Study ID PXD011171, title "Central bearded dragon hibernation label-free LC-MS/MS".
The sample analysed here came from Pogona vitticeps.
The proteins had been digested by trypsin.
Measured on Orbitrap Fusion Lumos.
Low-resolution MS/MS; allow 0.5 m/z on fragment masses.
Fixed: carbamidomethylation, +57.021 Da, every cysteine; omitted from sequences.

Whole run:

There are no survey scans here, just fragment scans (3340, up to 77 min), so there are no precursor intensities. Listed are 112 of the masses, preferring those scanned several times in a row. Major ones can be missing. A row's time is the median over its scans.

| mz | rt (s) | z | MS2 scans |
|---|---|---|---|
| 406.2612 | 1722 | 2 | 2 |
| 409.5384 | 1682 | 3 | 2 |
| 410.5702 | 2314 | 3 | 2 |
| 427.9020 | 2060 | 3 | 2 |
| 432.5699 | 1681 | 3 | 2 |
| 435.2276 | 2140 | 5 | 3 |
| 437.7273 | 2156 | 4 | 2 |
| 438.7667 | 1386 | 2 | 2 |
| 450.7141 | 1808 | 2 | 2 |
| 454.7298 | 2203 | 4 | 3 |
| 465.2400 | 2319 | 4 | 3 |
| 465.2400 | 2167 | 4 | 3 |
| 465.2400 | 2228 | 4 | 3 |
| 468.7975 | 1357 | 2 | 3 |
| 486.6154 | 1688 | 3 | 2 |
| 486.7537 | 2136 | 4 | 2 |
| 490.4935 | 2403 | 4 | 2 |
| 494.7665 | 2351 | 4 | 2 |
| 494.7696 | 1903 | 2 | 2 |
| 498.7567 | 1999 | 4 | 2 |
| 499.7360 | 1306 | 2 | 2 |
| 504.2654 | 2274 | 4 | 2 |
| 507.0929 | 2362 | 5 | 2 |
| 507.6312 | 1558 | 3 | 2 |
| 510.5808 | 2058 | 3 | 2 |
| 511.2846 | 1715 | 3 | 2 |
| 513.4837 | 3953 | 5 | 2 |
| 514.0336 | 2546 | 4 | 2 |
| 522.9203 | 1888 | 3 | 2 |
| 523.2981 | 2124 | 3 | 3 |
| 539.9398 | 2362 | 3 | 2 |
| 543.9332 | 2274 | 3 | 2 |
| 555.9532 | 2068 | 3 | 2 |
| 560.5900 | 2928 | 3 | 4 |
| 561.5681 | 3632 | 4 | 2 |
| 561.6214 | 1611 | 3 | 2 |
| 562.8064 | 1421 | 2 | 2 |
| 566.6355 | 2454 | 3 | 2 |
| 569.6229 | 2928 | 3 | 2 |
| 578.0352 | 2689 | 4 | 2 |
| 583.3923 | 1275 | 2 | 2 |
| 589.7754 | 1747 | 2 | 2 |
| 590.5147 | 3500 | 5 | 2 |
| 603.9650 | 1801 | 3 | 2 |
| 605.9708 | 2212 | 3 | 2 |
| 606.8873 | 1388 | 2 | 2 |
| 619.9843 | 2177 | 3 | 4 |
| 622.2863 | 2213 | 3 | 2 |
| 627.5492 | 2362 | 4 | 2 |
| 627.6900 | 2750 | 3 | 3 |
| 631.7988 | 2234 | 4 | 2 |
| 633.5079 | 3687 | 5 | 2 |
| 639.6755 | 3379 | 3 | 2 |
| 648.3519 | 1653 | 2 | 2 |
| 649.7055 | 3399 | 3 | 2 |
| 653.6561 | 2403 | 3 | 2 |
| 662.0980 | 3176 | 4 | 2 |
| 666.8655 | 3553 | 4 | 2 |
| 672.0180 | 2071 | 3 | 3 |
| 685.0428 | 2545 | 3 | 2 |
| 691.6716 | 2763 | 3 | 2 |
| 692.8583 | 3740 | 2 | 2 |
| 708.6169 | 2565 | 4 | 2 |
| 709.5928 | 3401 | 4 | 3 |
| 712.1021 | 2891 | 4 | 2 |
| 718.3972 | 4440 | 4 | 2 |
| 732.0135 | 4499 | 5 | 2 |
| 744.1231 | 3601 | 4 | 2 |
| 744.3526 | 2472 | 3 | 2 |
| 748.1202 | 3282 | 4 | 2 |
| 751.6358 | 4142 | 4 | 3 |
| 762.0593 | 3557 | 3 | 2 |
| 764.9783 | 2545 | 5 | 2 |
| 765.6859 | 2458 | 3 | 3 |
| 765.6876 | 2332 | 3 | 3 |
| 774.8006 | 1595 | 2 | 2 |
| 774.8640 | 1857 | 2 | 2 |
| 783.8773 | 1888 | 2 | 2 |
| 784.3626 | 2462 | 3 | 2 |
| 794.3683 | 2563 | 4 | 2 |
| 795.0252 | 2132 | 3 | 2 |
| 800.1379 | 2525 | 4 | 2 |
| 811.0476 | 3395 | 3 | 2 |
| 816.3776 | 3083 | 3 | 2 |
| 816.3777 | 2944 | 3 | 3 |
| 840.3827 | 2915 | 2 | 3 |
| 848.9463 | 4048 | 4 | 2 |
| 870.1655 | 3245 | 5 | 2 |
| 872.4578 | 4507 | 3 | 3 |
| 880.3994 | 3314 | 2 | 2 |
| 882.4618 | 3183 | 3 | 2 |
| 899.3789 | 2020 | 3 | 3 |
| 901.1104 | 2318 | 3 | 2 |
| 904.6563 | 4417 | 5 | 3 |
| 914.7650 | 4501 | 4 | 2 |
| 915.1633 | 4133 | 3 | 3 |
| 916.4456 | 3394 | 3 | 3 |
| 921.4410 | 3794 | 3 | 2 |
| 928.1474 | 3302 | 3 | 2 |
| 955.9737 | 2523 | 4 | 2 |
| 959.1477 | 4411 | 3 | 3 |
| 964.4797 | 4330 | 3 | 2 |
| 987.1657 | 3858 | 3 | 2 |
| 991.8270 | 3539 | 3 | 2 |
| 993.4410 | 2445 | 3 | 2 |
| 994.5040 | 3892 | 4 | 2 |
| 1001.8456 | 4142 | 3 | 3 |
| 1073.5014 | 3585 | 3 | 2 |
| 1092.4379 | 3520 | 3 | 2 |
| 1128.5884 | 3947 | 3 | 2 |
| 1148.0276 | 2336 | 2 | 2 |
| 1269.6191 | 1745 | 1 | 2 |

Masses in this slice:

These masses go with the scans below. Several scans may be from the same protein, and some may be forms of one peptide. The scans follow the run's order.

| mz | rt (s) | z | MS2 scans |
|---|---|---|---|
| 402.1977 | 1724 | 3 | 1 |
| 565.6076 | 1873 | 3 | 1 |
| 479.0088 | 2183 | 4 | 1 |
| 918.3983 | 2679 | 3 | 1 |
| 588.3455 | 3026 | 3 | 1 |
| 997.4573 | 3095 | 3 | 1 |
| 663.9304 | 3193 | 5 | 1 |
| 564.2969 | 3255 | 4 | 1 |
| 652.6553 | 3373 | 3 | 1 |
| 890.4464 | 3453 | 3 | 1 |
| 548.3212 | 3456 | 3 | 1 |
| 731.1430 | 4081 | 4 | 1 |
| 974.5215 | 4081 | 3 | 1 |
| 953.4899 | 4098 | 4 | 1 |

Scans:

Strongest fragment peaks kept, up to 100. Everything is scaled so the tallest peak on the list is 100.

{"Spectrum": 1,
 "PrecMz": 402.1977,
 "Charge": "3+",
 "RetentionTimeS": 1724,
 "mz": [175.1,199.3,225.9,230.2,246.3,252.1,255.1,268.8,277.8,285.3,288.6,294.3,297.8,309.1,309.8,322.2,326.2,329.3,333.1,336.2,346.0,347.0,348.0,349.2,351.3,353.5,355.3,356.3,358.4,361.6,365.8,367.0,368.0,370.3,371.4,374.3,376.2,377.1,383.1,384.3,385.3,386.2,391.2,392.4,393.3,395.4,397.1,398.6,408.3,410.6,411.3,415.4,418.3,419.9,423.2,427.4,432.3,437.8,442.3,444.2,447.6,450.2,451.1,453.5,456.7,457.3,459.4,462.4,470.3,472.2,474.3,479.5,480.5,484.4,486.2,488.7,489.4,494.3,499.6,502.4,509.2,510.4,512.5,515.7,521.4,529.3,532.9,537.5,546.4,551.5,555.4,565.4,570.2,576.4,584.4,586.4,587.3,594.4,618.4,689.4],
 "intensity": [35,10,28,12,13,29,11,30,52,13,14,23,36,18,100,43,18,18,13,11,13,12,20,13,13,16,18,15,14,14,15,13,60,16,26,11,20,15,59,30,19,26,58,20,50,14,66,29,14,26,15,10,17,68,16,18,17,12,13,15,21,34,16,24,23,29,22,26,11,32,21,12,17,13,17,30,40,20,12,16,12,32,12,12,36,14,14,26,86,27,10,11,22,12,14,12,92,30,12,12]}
Peptide candidates:
#1 HNGYDPKVM[+15.9949]K (confidence 98%)
Peaks accounted for:
252.1 → b2
294.3 → b5²⁺ or y2
309.8 → y5²⁺
393.3 → y3
472.2 → b4
521.4 → y4
587.3 → b5
618.4 → y5

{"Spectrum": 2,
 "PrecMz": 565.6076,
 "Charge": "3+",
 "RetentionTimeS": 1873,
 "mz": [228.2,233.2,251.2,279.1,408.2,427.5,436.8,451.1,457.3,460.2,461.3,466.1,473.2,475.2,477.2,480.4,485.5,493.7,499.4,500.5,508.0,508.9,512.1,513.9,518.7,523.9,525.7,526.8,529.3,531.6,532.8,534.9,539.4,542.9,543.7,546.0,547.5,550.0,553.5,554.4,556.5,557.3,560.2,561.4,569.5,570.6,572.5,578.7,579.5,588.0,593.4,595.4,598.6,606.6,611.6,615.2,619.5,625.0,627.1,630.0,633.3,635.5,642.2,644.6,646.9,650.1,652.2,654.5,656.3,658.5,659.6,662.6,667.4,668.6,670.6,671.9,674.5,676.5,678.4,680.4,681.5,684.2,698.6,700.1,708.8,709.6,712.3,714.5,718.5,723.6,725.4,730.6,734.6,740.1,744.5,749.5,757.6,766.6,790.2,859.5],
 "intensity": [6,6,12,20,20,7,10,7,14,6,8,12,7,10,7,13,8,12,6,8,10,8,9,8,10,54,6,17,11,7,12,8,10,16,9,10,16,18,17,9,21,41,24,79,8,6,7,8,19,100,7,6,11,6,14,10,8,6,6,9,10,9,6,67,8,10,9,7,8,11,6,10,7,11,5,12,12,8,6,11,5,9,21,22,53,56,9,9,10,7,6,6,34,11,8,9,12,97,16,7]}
Peptide candidates:
#1 YDELQSSSGRDGKPR (confidence 99%)
Peaks accounted for:
251.2 → a2
279.1 → b2
408.2 → b3
436.8 → y8²⁺
457.3 → y4
480.4 → y9²⁺
523.9 → y10²⁺
572.5 → y5
588.0 → y11²⁺
644.6 → y12²⁺
708.8 → y13²⁺
712.3 → b13²⁺
766.6 → y14²⁺

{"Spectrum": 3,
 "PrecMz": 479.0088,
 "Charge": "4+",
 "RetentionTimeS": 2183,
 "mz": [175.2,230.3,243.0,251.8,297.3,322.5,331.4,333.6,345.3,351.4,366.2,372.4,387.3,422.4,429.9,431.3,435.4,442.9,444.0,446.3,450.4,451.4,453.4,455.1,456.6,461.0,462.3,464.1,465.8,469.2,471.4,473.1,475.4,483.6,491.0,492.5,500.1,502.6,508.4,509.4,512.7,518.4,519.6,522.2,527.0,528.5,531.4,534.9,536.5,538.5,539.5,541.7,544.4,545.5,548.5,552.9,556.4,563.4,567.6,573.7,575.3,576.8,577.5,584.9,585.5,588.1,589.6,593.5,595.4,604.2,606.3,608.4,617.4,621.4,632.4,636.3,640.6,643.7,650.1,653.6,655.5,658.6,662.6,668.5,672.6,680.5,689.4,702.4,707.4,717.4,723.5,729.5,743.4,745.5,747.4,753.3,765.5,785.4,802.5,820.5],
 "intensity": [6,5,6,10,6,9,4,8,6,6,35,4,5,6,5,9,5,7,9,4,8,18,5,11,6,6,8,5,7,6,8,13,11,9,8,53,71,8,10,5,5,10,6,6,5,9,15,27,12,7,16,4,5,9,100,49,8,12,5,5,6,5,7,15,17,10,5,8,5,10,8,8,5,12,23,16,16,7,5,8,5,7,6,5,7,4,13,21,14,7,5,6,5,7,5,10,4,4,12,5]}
Peptide candidates:
#1 RTEMNIGKPQDQALRR (confidence 99%)
Peaks accounted for:
175.2 → y1
387.3 → b3
492.5 → y8²⁺
500.1 → b4-H2O
518.4 → b4
552.9 → y14³⁺
584.9 → y10²⁺
632.4 → b5
636.3 → b11²⁺
745.5 → b6
802.5 → b7

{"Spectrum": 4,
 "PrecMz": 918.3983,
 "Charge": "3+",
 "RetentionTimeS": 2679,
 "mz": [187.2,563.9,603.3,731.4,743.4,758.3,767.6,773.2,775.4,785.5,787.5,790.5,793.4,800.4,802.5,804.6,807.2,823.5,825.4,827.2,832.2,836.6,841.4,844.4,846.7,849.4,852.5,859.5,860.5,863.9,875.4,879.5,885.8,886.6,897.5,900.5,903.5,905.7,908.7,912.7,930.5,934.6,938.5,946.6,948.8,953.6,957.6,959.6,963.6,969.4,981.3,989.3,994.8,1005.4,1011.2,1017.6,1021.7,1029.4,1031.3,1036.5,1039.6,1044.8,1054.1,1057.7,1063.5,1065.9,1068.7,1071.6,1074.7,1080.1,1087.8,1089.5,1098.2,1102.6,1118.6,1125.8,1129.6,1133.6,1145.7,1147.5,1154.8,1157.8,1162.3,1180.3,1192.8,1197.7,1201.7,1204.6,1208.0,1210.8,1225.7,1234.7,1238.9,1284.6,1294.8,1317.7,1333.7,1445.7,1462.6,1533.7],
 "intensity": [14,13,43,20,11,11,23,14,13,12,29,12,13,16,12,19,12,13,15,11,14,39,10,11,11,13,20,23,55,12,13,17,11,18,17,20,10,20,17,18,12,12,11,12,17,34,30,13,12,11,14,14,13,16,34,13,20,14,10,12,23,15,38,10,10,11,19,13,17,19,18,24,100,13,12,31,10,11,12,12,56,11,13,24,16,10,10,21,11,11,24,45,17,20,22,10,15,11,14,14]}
Peptide candidates:
#1 SVVCLSSDADGEAEENCAGAKPAEMR (confidence 99%)
Peaks accounted for:
187.2 → b2
603.3 → y5
731.4 → y6
767.6 → y14²⁺
775.4 → b15²⁺
802.5 → y7
841.4 → y8-H2O
859.5 → y8
860.5 → y16²⁺
903.5 → b17-H2O²⁺
930.5 → y9
953.6 → y18²⁺
1011.2 → y19²⁺
1054.1 → y20²⁺
1098.2 → y21²⁺
1154.8 → y22²⁺
1204.6 → y11
1234.7 → y23²⁺
1333.7 → y12 or y25²⁺
1462.6 → y13
1533.7 → y14

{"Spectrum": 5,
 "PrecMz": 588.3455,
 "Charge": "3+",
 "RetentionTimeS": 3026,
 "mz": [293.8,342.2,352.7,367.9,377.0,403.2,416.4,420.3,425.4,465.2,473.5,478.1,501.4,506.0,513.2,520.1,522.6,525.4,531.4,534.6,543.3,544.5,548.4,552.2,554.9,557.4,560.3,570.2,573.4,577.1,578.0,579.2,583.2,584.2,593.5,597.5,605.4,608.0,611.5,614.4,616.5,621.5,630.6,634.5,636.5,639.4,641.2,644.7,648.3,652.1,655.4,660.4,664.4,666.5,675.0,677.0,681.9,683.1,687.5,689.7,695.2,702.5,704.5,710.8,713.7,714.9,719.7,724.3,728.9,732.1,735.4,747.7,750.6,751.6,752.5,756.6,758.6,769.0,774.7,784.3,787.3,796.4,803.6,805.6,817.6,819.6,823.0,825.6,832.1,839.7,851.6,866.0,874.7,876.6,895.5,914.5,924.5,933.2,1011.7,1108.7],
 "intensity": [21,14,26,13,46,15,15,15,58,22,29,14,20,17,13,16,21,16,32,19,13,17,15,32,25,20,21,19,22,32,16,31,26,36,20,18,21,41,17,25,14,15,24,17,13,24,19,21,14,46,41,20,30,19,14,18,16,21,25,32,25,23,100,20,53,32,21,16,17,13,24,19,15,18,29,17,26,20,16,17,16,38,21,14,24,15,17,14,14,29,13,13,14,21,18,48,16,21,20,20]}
Peptide candidates:
#1 GQDIKIPPPLPQFGKK (confidence 99%)
Peaks accounted for:
377.0 → b7²⁺
425.4 → b8²⁺
554.9 → y10²⁺
579.2 → b11²⁺
611.5 → y11²⁺
655.4 → b6
704.5 → y6
732.1 → y13²⁺
752.5 → b7
817.6 → y7
914.5 → y8
1011.7 → y9
1108.7 → y10

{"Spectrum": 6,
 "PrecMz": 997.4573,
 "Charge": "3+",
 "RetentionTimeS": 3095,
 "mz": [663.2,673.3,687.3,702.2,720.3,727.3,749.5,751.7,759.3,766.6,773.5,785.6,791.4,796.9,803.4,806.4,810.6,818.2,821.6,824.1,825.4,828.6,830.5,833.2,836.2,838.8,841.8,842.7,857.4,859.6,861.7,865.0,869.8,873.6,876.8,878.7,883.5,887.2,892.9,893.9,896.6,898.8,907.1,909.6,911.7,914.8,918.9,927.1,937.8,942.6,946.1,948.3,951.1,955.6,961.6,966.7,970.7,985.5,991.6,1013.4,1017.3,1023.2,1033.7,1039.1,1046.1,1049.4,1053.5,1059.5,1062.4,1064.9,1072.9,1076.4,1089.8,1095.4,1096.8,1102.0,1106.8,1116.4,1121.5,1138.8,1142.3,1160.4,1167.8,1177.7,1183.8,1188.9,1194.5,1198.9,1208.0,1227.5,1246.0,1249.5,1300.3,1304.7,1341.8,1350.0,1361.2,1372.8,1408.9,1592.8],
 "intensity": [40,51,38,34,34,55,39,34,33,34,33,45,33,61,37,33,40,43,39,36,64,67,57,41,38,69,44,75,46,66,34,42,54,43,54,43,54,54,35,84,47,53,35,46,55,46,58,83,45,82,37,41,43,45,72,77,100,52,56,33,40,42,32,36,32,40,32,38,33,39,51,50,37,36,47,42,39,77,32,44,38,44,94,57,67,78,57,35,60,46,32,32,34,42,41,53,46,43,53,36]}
Peptide candidates:
#1 SGSTGPEMFNVGSM[+15.9949]PSPQQQVTVGQMHR (confidence 65%)
#2 SGSTGPEM[+15.9949]FNVGSMPSPQQQVTVGQMHR (confidence 20%)
Positional isomers that this scan does not fully resolve.
Fragments explained for the first candidate:
727.3 → y6
796.9 → y14²⁺
942.6 → y17²⁺
1592.8 → y14

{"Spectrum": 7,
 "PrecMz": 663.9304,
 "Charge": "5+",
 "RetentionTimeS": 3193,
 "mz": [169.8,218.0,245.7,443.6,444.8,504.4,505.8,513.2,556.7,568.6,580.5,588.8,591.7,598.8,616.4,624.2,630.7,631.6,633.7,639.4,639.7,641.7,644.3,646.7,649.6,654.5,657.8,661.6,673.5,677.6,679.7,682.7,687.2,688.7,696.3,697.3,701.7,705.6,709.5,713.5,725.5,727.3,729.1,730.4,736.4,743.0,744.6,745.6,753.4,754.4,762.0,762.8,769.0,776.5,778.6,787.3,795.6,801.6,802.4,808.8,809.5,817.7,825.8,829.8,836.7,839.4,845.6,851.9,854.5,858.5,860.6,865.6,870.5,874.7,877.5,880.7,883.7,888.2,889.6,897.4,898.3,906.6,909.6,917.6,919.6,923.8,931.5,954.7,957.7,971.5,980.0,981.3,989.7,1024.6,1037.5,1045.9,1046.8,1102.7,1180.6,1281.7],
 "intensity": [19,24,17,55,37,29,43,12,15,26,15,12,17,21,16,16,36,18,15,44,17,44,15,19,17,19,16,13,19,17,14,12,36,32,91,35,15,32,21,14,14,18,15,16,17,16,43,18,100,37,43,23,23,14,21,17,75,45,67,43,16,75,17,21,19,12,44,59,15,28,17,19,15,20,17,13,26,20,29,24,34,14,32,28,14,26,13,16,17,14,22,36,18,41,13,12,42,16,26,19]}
Peptide candidates:
#1 LRDKMTPNGYTLDQCIQTGVDNPGHPFIK (confidence 99%)
Peaks accounted for:
504.4 → y4
639.4 → b11²⁺
641.7 → y5 or y12²⁺
696.3 → b12²⁺
705.6 → y13²⁺
762.0 → y14²⁺
778.6 → y7-NH3
795.6 → y7
808.8 → b14-H2O²⁺
817.7 → b14²⁺
909.6 → y8
1024.6 → y9
1180.6 → y11 or y21²⁺
1281.7 → y12

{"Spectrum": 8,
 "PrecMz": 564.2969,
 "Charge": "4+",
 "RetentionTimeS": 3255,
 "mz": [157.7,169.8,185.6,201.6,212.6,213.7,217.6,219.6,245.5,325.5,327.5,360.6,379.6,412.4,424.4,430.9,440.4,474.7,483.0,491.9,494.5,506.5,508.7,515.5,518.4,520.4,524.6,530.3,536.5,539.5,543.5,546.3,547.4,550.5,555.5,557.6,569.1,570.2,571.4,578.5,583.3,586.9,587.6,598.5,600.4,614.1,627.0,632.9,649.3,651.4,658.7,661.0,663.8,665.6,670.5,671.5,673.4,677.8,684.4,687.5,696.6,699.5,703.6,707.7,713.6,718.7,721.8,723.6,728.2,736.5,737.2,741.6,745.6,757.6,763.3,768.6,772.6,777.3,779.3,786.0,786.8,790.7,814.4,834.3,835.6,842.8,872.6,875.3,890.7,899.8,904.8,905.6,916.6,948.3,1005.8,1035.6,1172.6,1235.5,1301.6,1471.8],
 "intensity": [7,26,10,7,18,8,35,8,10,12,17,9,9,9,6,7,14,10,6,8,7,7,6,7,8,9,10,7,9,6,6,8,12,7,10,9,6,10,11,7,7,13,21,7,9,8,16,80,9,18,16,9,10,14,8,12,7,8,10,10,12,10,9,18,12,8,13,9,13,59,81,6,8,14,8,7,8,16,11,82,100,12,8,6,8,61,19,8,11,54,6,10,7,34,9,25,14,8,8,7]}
Peptide candidates:
#1 IMDPNIVGLEHYDVARGVQK (confidence 99%)
Peaks accounted for:
379.6 → y7²⁺
524.6 → y14³⁺
571.4 → b5
586.9 → y10²⁺
587.6 → y5
600.4 → y16³⁺
651.4 → y11²⁺
661.0 → b18³⁺
684.4 → b6
703.6 → b19³⁺
736.5 → y13²⁺
757.6 → y7
786.0 → y14²⁺
842.8 → y15²⁺
872.6 → y8
890.7 → y16-H2O²⁺
899.8 → y16²⁺
948.3 → y17²⁺
1005.8 → y18²⁺
1035.6 → y9
1172.6 → y10
1301.6 → y11
1471.8 → y13

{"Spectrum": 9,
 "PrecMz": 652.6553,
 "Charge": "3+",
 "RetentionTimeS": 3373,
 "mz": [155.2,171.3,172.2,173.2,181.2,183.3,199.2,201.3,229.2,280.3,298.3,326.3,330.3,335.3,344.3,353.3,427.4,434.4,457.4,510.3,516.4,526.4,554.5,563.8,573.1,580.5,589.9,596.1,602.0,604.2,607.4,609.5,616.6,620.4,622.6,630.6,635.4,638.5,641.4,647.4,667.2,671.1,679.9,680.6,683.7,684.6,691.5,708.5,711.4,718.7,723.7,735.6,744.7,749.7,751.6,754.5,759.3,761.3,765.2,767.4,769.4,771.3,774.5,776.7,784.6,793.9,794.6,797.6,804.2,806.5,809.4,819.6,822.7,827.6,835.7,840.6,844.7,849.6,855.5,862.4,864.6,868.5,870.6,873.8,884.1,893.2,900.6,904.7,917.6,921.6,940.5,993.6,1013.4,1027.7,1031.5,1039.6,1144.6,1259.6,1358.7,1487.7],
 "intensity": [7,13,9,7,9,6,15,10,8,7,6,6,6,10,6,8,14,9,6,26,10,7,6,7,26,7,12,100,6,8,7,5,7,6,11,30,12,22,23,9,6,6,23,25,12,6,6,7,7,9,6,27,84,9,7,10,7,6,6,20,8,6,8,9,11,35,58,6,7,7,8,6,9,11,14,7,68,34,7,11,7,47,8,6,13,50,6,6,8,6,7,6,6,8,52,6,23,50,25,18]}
Peptide candidates:
#1 GNPTVEVDLYTEKGMFR (confidence 99%)
Peaks accounted for:
510.3 → y4
516.4 → y8²⁺
573.1 → y9²⁺
620.4 → y5-H2O
630.6 → y10²⁺
638.5 → y5
679.9 → y11²⁺
735.6 → y12-H2O²⁺
744.7 → y12²⁺
767.4 → y6
793.9 → y13²⁺
835.7 → y14-H2O²⁺
844.7 → y14²⁺
868.5 → y7
884.1 → y15-H2O²⁺
893.2 → y15²⁺
1031.5 → y8
1144.6 → y9
1259.6 → y10
1358.7 → y11
1487.7 → y12

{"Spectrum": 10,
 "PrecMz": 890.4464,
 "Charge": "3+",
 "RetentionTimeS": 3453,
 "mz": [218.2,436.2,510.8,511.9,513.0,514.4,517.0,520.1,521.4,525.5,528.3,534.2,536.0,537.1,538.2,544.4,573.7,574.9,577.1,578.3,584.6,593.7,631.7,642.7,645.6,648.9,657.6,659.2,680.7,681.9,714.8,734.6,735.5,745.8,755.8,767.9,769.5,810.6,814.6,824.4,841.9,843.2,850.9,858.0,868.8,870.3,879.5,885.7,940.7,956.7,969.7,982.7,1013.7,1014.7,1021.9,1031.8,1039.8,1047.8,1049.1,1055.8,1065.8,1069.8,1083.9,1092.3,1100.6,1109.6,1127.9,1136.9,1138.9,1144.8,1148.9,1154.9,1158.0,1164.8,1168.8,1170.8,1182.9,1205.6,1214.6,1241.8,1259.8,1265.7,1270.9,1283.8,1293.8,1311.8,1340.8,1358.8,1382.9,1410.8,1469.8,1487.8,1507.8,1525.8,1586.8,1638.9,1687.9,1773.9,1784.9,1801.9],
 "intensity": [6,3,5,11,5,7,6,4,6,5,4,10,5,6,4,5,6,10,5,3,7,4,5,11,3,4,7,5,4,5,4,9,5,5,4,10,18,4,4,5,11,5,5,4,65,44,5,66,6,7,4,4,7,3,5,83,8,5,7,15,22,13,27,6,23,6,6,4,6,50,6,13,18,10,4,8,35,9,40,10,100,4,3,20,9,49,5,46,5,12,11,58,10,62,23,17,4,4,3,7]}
Relative to scan 9, this peptide measures about 713.37 Da heavier. Recurring here: scan 9's y7, y8, y9, y10, y11 and y12.
Peptide candidates:
#1 EILDSRGNPTVEVDLYTEKGMFR (confidence 99%)
Peaks accounted for:
868.8 → y7
885.7 → b8
982.7 → b9
1013.7 → y8-H2O
1031.8 → y8
1055.8 → a10
1065.8 → b10-H2O
1083.9 → b10
1144.8 → y9
1158.0 → y20²⁺
1164.8 → b11-H2O
1182.9 → b11
1214.6 → y21²⁺
1241.8 → y10-H2O
1259.8 → y10
1270.9 → y22²⁺
1293.8 → b12-H2O
1311.8 → b12
1358.8 → y11
1410.8 → b13
1469.8 → y12-H2O
1487.8 → y12
1507.8 → b14-H2O
1525.8 → b14
1586.8 → y13
1638.9 → b15
1687.9 → y14

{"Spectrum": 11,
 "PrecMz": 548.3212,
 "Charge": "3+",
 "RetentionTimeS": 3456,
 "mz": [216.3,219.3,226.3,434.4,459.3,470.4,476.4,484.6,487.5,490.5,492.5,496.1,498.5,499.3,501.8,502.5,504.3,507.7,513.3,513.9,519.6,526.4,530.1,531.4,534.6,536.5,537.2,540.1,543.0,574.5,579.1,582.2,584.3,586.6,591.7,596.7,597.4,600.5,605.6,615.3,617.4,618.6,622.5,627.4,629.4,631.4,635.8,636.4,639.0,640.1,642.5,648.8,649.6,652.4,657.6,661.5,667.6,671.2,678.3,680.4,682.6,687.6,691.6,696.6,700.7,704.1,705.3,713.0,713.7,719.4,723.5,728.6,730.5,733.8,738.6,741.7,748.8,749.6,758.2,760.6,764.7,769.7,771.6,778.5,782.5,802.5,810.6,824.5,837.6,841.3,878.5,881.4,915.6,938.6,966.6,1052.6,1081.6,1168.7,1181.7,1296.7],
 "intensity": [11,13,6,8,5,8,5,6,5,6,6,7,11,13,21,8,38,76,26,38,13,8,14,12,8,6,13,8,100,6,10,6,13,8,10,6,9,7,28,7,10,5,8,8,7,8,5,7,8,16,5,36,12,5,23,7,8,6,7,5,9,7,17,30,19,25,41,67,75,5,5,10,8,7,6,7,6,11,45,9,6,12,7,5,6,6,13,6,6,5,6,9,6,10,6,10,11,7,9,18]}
Peptide candidates:
#1 DENGALIRVISKLSK (confidence 55%)
#2 something else (confidence 45%)
Peaks accounted for:
579.1 → y10²⁺
582.2 → b6-H2O
605.6 → y11-H2O²⁺
640.1 → b12-H2O²⁺
648.8 → b12²⁺
696.6 → b13-H2O²⁺
705.3 → b13²⁺
764.7 → y14²⁺
1081.6 → b10
1168.7 → b11
1296.7 → b12

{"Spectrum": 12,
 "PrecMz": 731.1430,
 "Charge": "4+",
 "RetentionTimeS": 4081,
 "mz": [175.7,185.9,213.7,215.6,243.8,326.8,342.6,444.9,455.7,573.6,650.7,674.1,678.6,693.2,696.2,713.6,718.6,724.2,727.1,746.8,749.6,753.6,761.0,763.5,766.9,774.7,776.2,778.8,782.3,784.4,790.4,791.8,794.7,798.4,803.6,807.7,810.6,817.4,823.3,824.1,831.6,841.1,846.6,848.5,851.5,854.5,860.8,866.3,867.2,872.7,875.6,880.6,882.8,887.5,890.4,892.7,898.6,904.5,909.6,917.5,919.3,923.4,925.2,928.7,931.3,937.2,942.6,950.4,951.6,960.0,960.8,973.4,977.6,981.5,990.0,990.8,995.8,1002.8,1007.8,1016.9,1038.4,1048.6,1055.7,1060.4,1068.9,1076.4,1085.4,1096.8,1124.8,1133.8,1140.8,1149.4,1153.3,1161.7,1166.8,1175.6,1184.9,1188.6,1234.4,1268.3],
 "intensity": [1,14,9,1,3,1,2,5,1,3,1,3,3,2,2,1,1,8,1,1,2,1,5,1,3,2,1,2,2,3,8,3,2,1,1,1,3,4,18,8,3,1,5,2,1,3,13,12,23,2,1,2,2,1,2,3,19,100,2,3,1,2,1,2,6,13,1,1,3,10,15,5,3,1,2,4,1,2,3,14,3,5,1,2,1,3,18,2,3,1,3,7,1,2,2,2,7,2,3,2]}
Peptide candidates:
#1 LVLEVAQHLGENTVRTIAMDGTEGLVR (confidence 99%)
Peaks accounted for:
823.3 → y23³⁺
846.6 → y8
866.3 → y24³⁺
867.2 → y16²⁺
937.2 → y26³⁺ or b17²⁺
960.0 → y18²⁺
977.6 → y9
1016.9 → y19²⁺
1048.6 → y10
1085.4 → y20²⁺
1124.8 → b21²⁺
1149.4 → y21²⁺
1184.9 → y22²⁺
1234.4 → y23²⁺

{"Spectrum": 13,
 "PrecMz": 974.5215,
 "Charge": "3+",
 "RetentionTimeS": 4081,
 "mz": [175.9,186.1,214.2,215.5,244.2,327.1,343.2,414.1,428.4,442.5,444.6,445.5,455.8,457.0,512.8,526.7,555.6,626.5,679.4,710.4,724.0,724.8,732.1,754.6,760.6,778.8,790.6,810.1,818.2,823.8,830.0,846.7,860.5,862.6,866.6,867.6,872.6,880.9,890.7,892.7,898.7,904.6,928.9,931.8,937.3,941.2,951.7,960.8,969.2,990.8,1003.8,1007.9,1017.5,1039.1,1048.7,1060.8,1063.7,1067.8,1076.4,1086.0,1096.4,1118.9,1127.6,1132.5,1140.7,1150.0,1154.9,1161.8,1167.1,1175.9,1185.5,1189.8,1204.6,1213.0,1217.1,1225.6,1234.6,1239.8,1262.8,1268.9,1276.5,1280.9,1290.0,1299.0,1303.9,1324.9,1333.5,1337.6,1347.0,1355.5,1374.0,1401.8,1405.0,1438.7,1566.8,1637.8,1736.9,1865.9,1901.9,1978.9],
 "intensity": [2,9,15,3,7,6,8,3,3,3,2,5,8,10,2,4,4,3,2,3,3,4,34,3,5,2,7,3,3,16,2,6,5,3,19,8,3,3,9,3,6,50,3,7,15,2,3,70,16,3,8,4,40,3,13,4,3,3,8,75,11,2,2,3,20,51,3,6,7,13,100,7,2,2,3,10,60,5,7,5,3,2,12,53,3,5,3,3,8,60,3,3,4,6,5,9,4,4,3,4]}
Peptide candidates:
#1 LVLEVAQHLGENTVRTIAMDGTEGLVR (confidence 99%)
Peaks accounted for:
810.1 → y15²⁺
866.6 → y24³⁺ or y16²⁺
890.7 → b8
931.8 → y17²⁺
937.3 → b17²⁺ or y26³⁺
1003.8 → b9
1048.7 → y10
1060.8 → b10
1076.4 → y20-H2O²⁺ or y20-NH3²⁺
1096.4 → b20²⁺
1175.9 → y22-H2O²⁺ or y22-NH3²⁺
1189.8 → b11
1225.6 → y23-NH3²⁺ or y23-H2O²⁺
1234.6 → y23²⁺
1239.8 → b23²⁺
1262.8 → y12
1290.0 → y24-H2O²⁺ or y24-NH3²⁺
1299.0 → y24²⁺
1303.9 → b12
1324.9 → b25²⁺
1355.5 → y25²⁺

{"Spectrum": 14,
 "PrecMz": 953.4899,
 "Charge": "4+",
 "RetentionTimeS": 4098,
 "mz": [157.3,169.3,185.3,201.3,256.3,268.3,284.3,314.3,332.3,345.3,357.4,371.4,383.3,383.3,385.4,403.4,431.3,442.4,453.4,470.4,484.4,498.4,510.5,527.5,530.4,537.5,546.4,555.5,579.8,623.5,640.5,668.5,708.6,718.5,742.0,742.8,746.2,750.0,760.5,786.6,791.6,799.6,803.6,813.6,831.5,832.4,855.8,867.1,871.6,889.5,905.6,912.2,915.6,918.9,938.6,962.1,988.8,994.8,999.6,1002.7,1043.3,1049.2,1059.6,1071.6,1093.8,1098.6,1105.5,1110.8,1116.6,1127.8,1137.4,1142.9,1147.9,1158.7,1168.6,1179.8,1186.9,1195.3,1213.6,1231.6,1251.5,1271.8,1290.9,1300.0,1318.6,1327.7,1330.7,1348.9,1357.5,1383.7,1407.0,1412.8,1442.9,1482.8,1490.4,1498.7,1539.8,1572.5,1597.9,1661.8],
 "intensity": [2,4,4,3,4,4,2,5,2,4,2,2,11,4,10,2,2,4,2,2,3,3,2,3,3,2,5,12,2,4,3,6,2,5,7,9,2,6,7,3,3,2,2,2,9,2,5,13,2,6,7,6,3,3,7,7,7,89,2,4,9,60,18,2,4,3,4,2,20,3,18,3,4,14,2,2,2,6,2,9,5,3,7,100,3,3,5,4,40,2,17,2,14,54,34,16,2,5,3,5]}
Peptide candidates:
#1 AIAELGIYPAVDPLDSTSRIMDPNIVGLEHYDVAR (confidence 99%)
Peaks accounted for:
185.3 → b2
256.3 → b3
345.3 → y3
385.4 → b4
442.4 → y4-H2O
498.4 → b5
555.5 → b6
623.5 → y5
668.5 → b7
760.5 → y6
813.6 → b8-H2O
831.5 → b8
832.4 → b8 13C
867.1 → y23³⁺
889.5 → y7
1002.7 → y8
1043.3 → y18²⁺
1059.6 → y9
1093.8 → y19²⁺
1137.4 → y20²⁺
1158.7 → y10
1251.5 → y22²⁺
1271.8 → y11
1300.0 → y23²⁺
1357.5 → y24²⁺
1407.0 → y25²⁺
1482.8 → y13
1490.4 → y27²⁺
1572.5 → y28²⁺
1597.9 → y14

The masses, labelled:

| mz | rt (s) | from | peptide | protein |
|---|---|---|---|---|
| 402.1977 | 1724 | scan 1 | HNGYDPKVM[+15.9949]K | CKMT2 |
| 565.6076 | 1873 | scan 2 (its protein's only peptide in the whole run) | YDELQSSSGRDGKPR | FRY (rests on one peptide) |
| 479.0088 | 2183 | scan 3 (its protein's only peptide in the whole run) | RTEMNIGKPQDQALRR | SEPTIN9 (rests on one peptide) |
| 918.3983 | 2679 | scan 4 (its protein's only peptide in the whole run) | SVVCLSSDADGEAEENCAGAKPAEMR | ADAMTSL4 (rests on one peptide) |
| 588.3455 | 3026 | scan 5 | GQDIKIPPPLPQFGKK | CKMT2 |
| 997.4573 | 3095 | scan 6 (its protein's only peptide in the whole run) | SGSTGPEMFNVGSM[+15.9949]PSPQQQVTVGQMHR (site uncertain) | TLN2 (rests on one peptide) |
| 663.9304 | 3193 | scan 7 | LRDKMTPNGYTLDQCIQTGVDNPGHPFIK | CKMT2 |
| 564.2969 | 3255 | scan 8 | IMDPNIVGLEHYDVARGVQK | ATP5F1B |
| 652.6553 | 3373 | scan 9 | GNPTVEVDLYTEKGMFR | ENO2 |
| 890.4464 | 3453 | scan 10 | EILDSRGNPTVEVDLYTEKGMFR | ENO2 |
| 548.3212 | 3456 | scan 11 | DENGALIRVISKLSK (uncertain) | PPP1R12A, if the peptide is right |
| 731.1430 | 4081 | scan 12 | LVLEVAQHLGENTVRTIAMDGTEGLVR | ATP5F1B |
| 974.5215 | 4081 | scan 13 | LVLEVAQHLGENTVRTIAMDGTEGLVR | ATP5F1B |
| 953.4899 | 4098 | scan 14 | AIAELGIYPAVDPLDSTSRIMDPNIVGLEHYDVAR | ATP5F1B |

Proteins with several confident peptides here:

- Scans 1, 5 and 7: 3 peptides of Creatine kinase S-type, mitochondrial (CKMT2, A0A6J0TID5). These scans cover residues 76-104, 131-140 and 404-419 of its 419 residues.
- Scans 8, 12, 13 and 14: 3 peptides of ATP synthase subunit beta (ATP5F1B, A0A6J0SV67). These scans cover residues 98-124 and 391-429 of its 531 residues.
- Scans 9 and 10: 2 peptides of Alpha-enolase (ENO2, A0A6J0UNW7). These scans cover residues 10-32 of its 434 residues.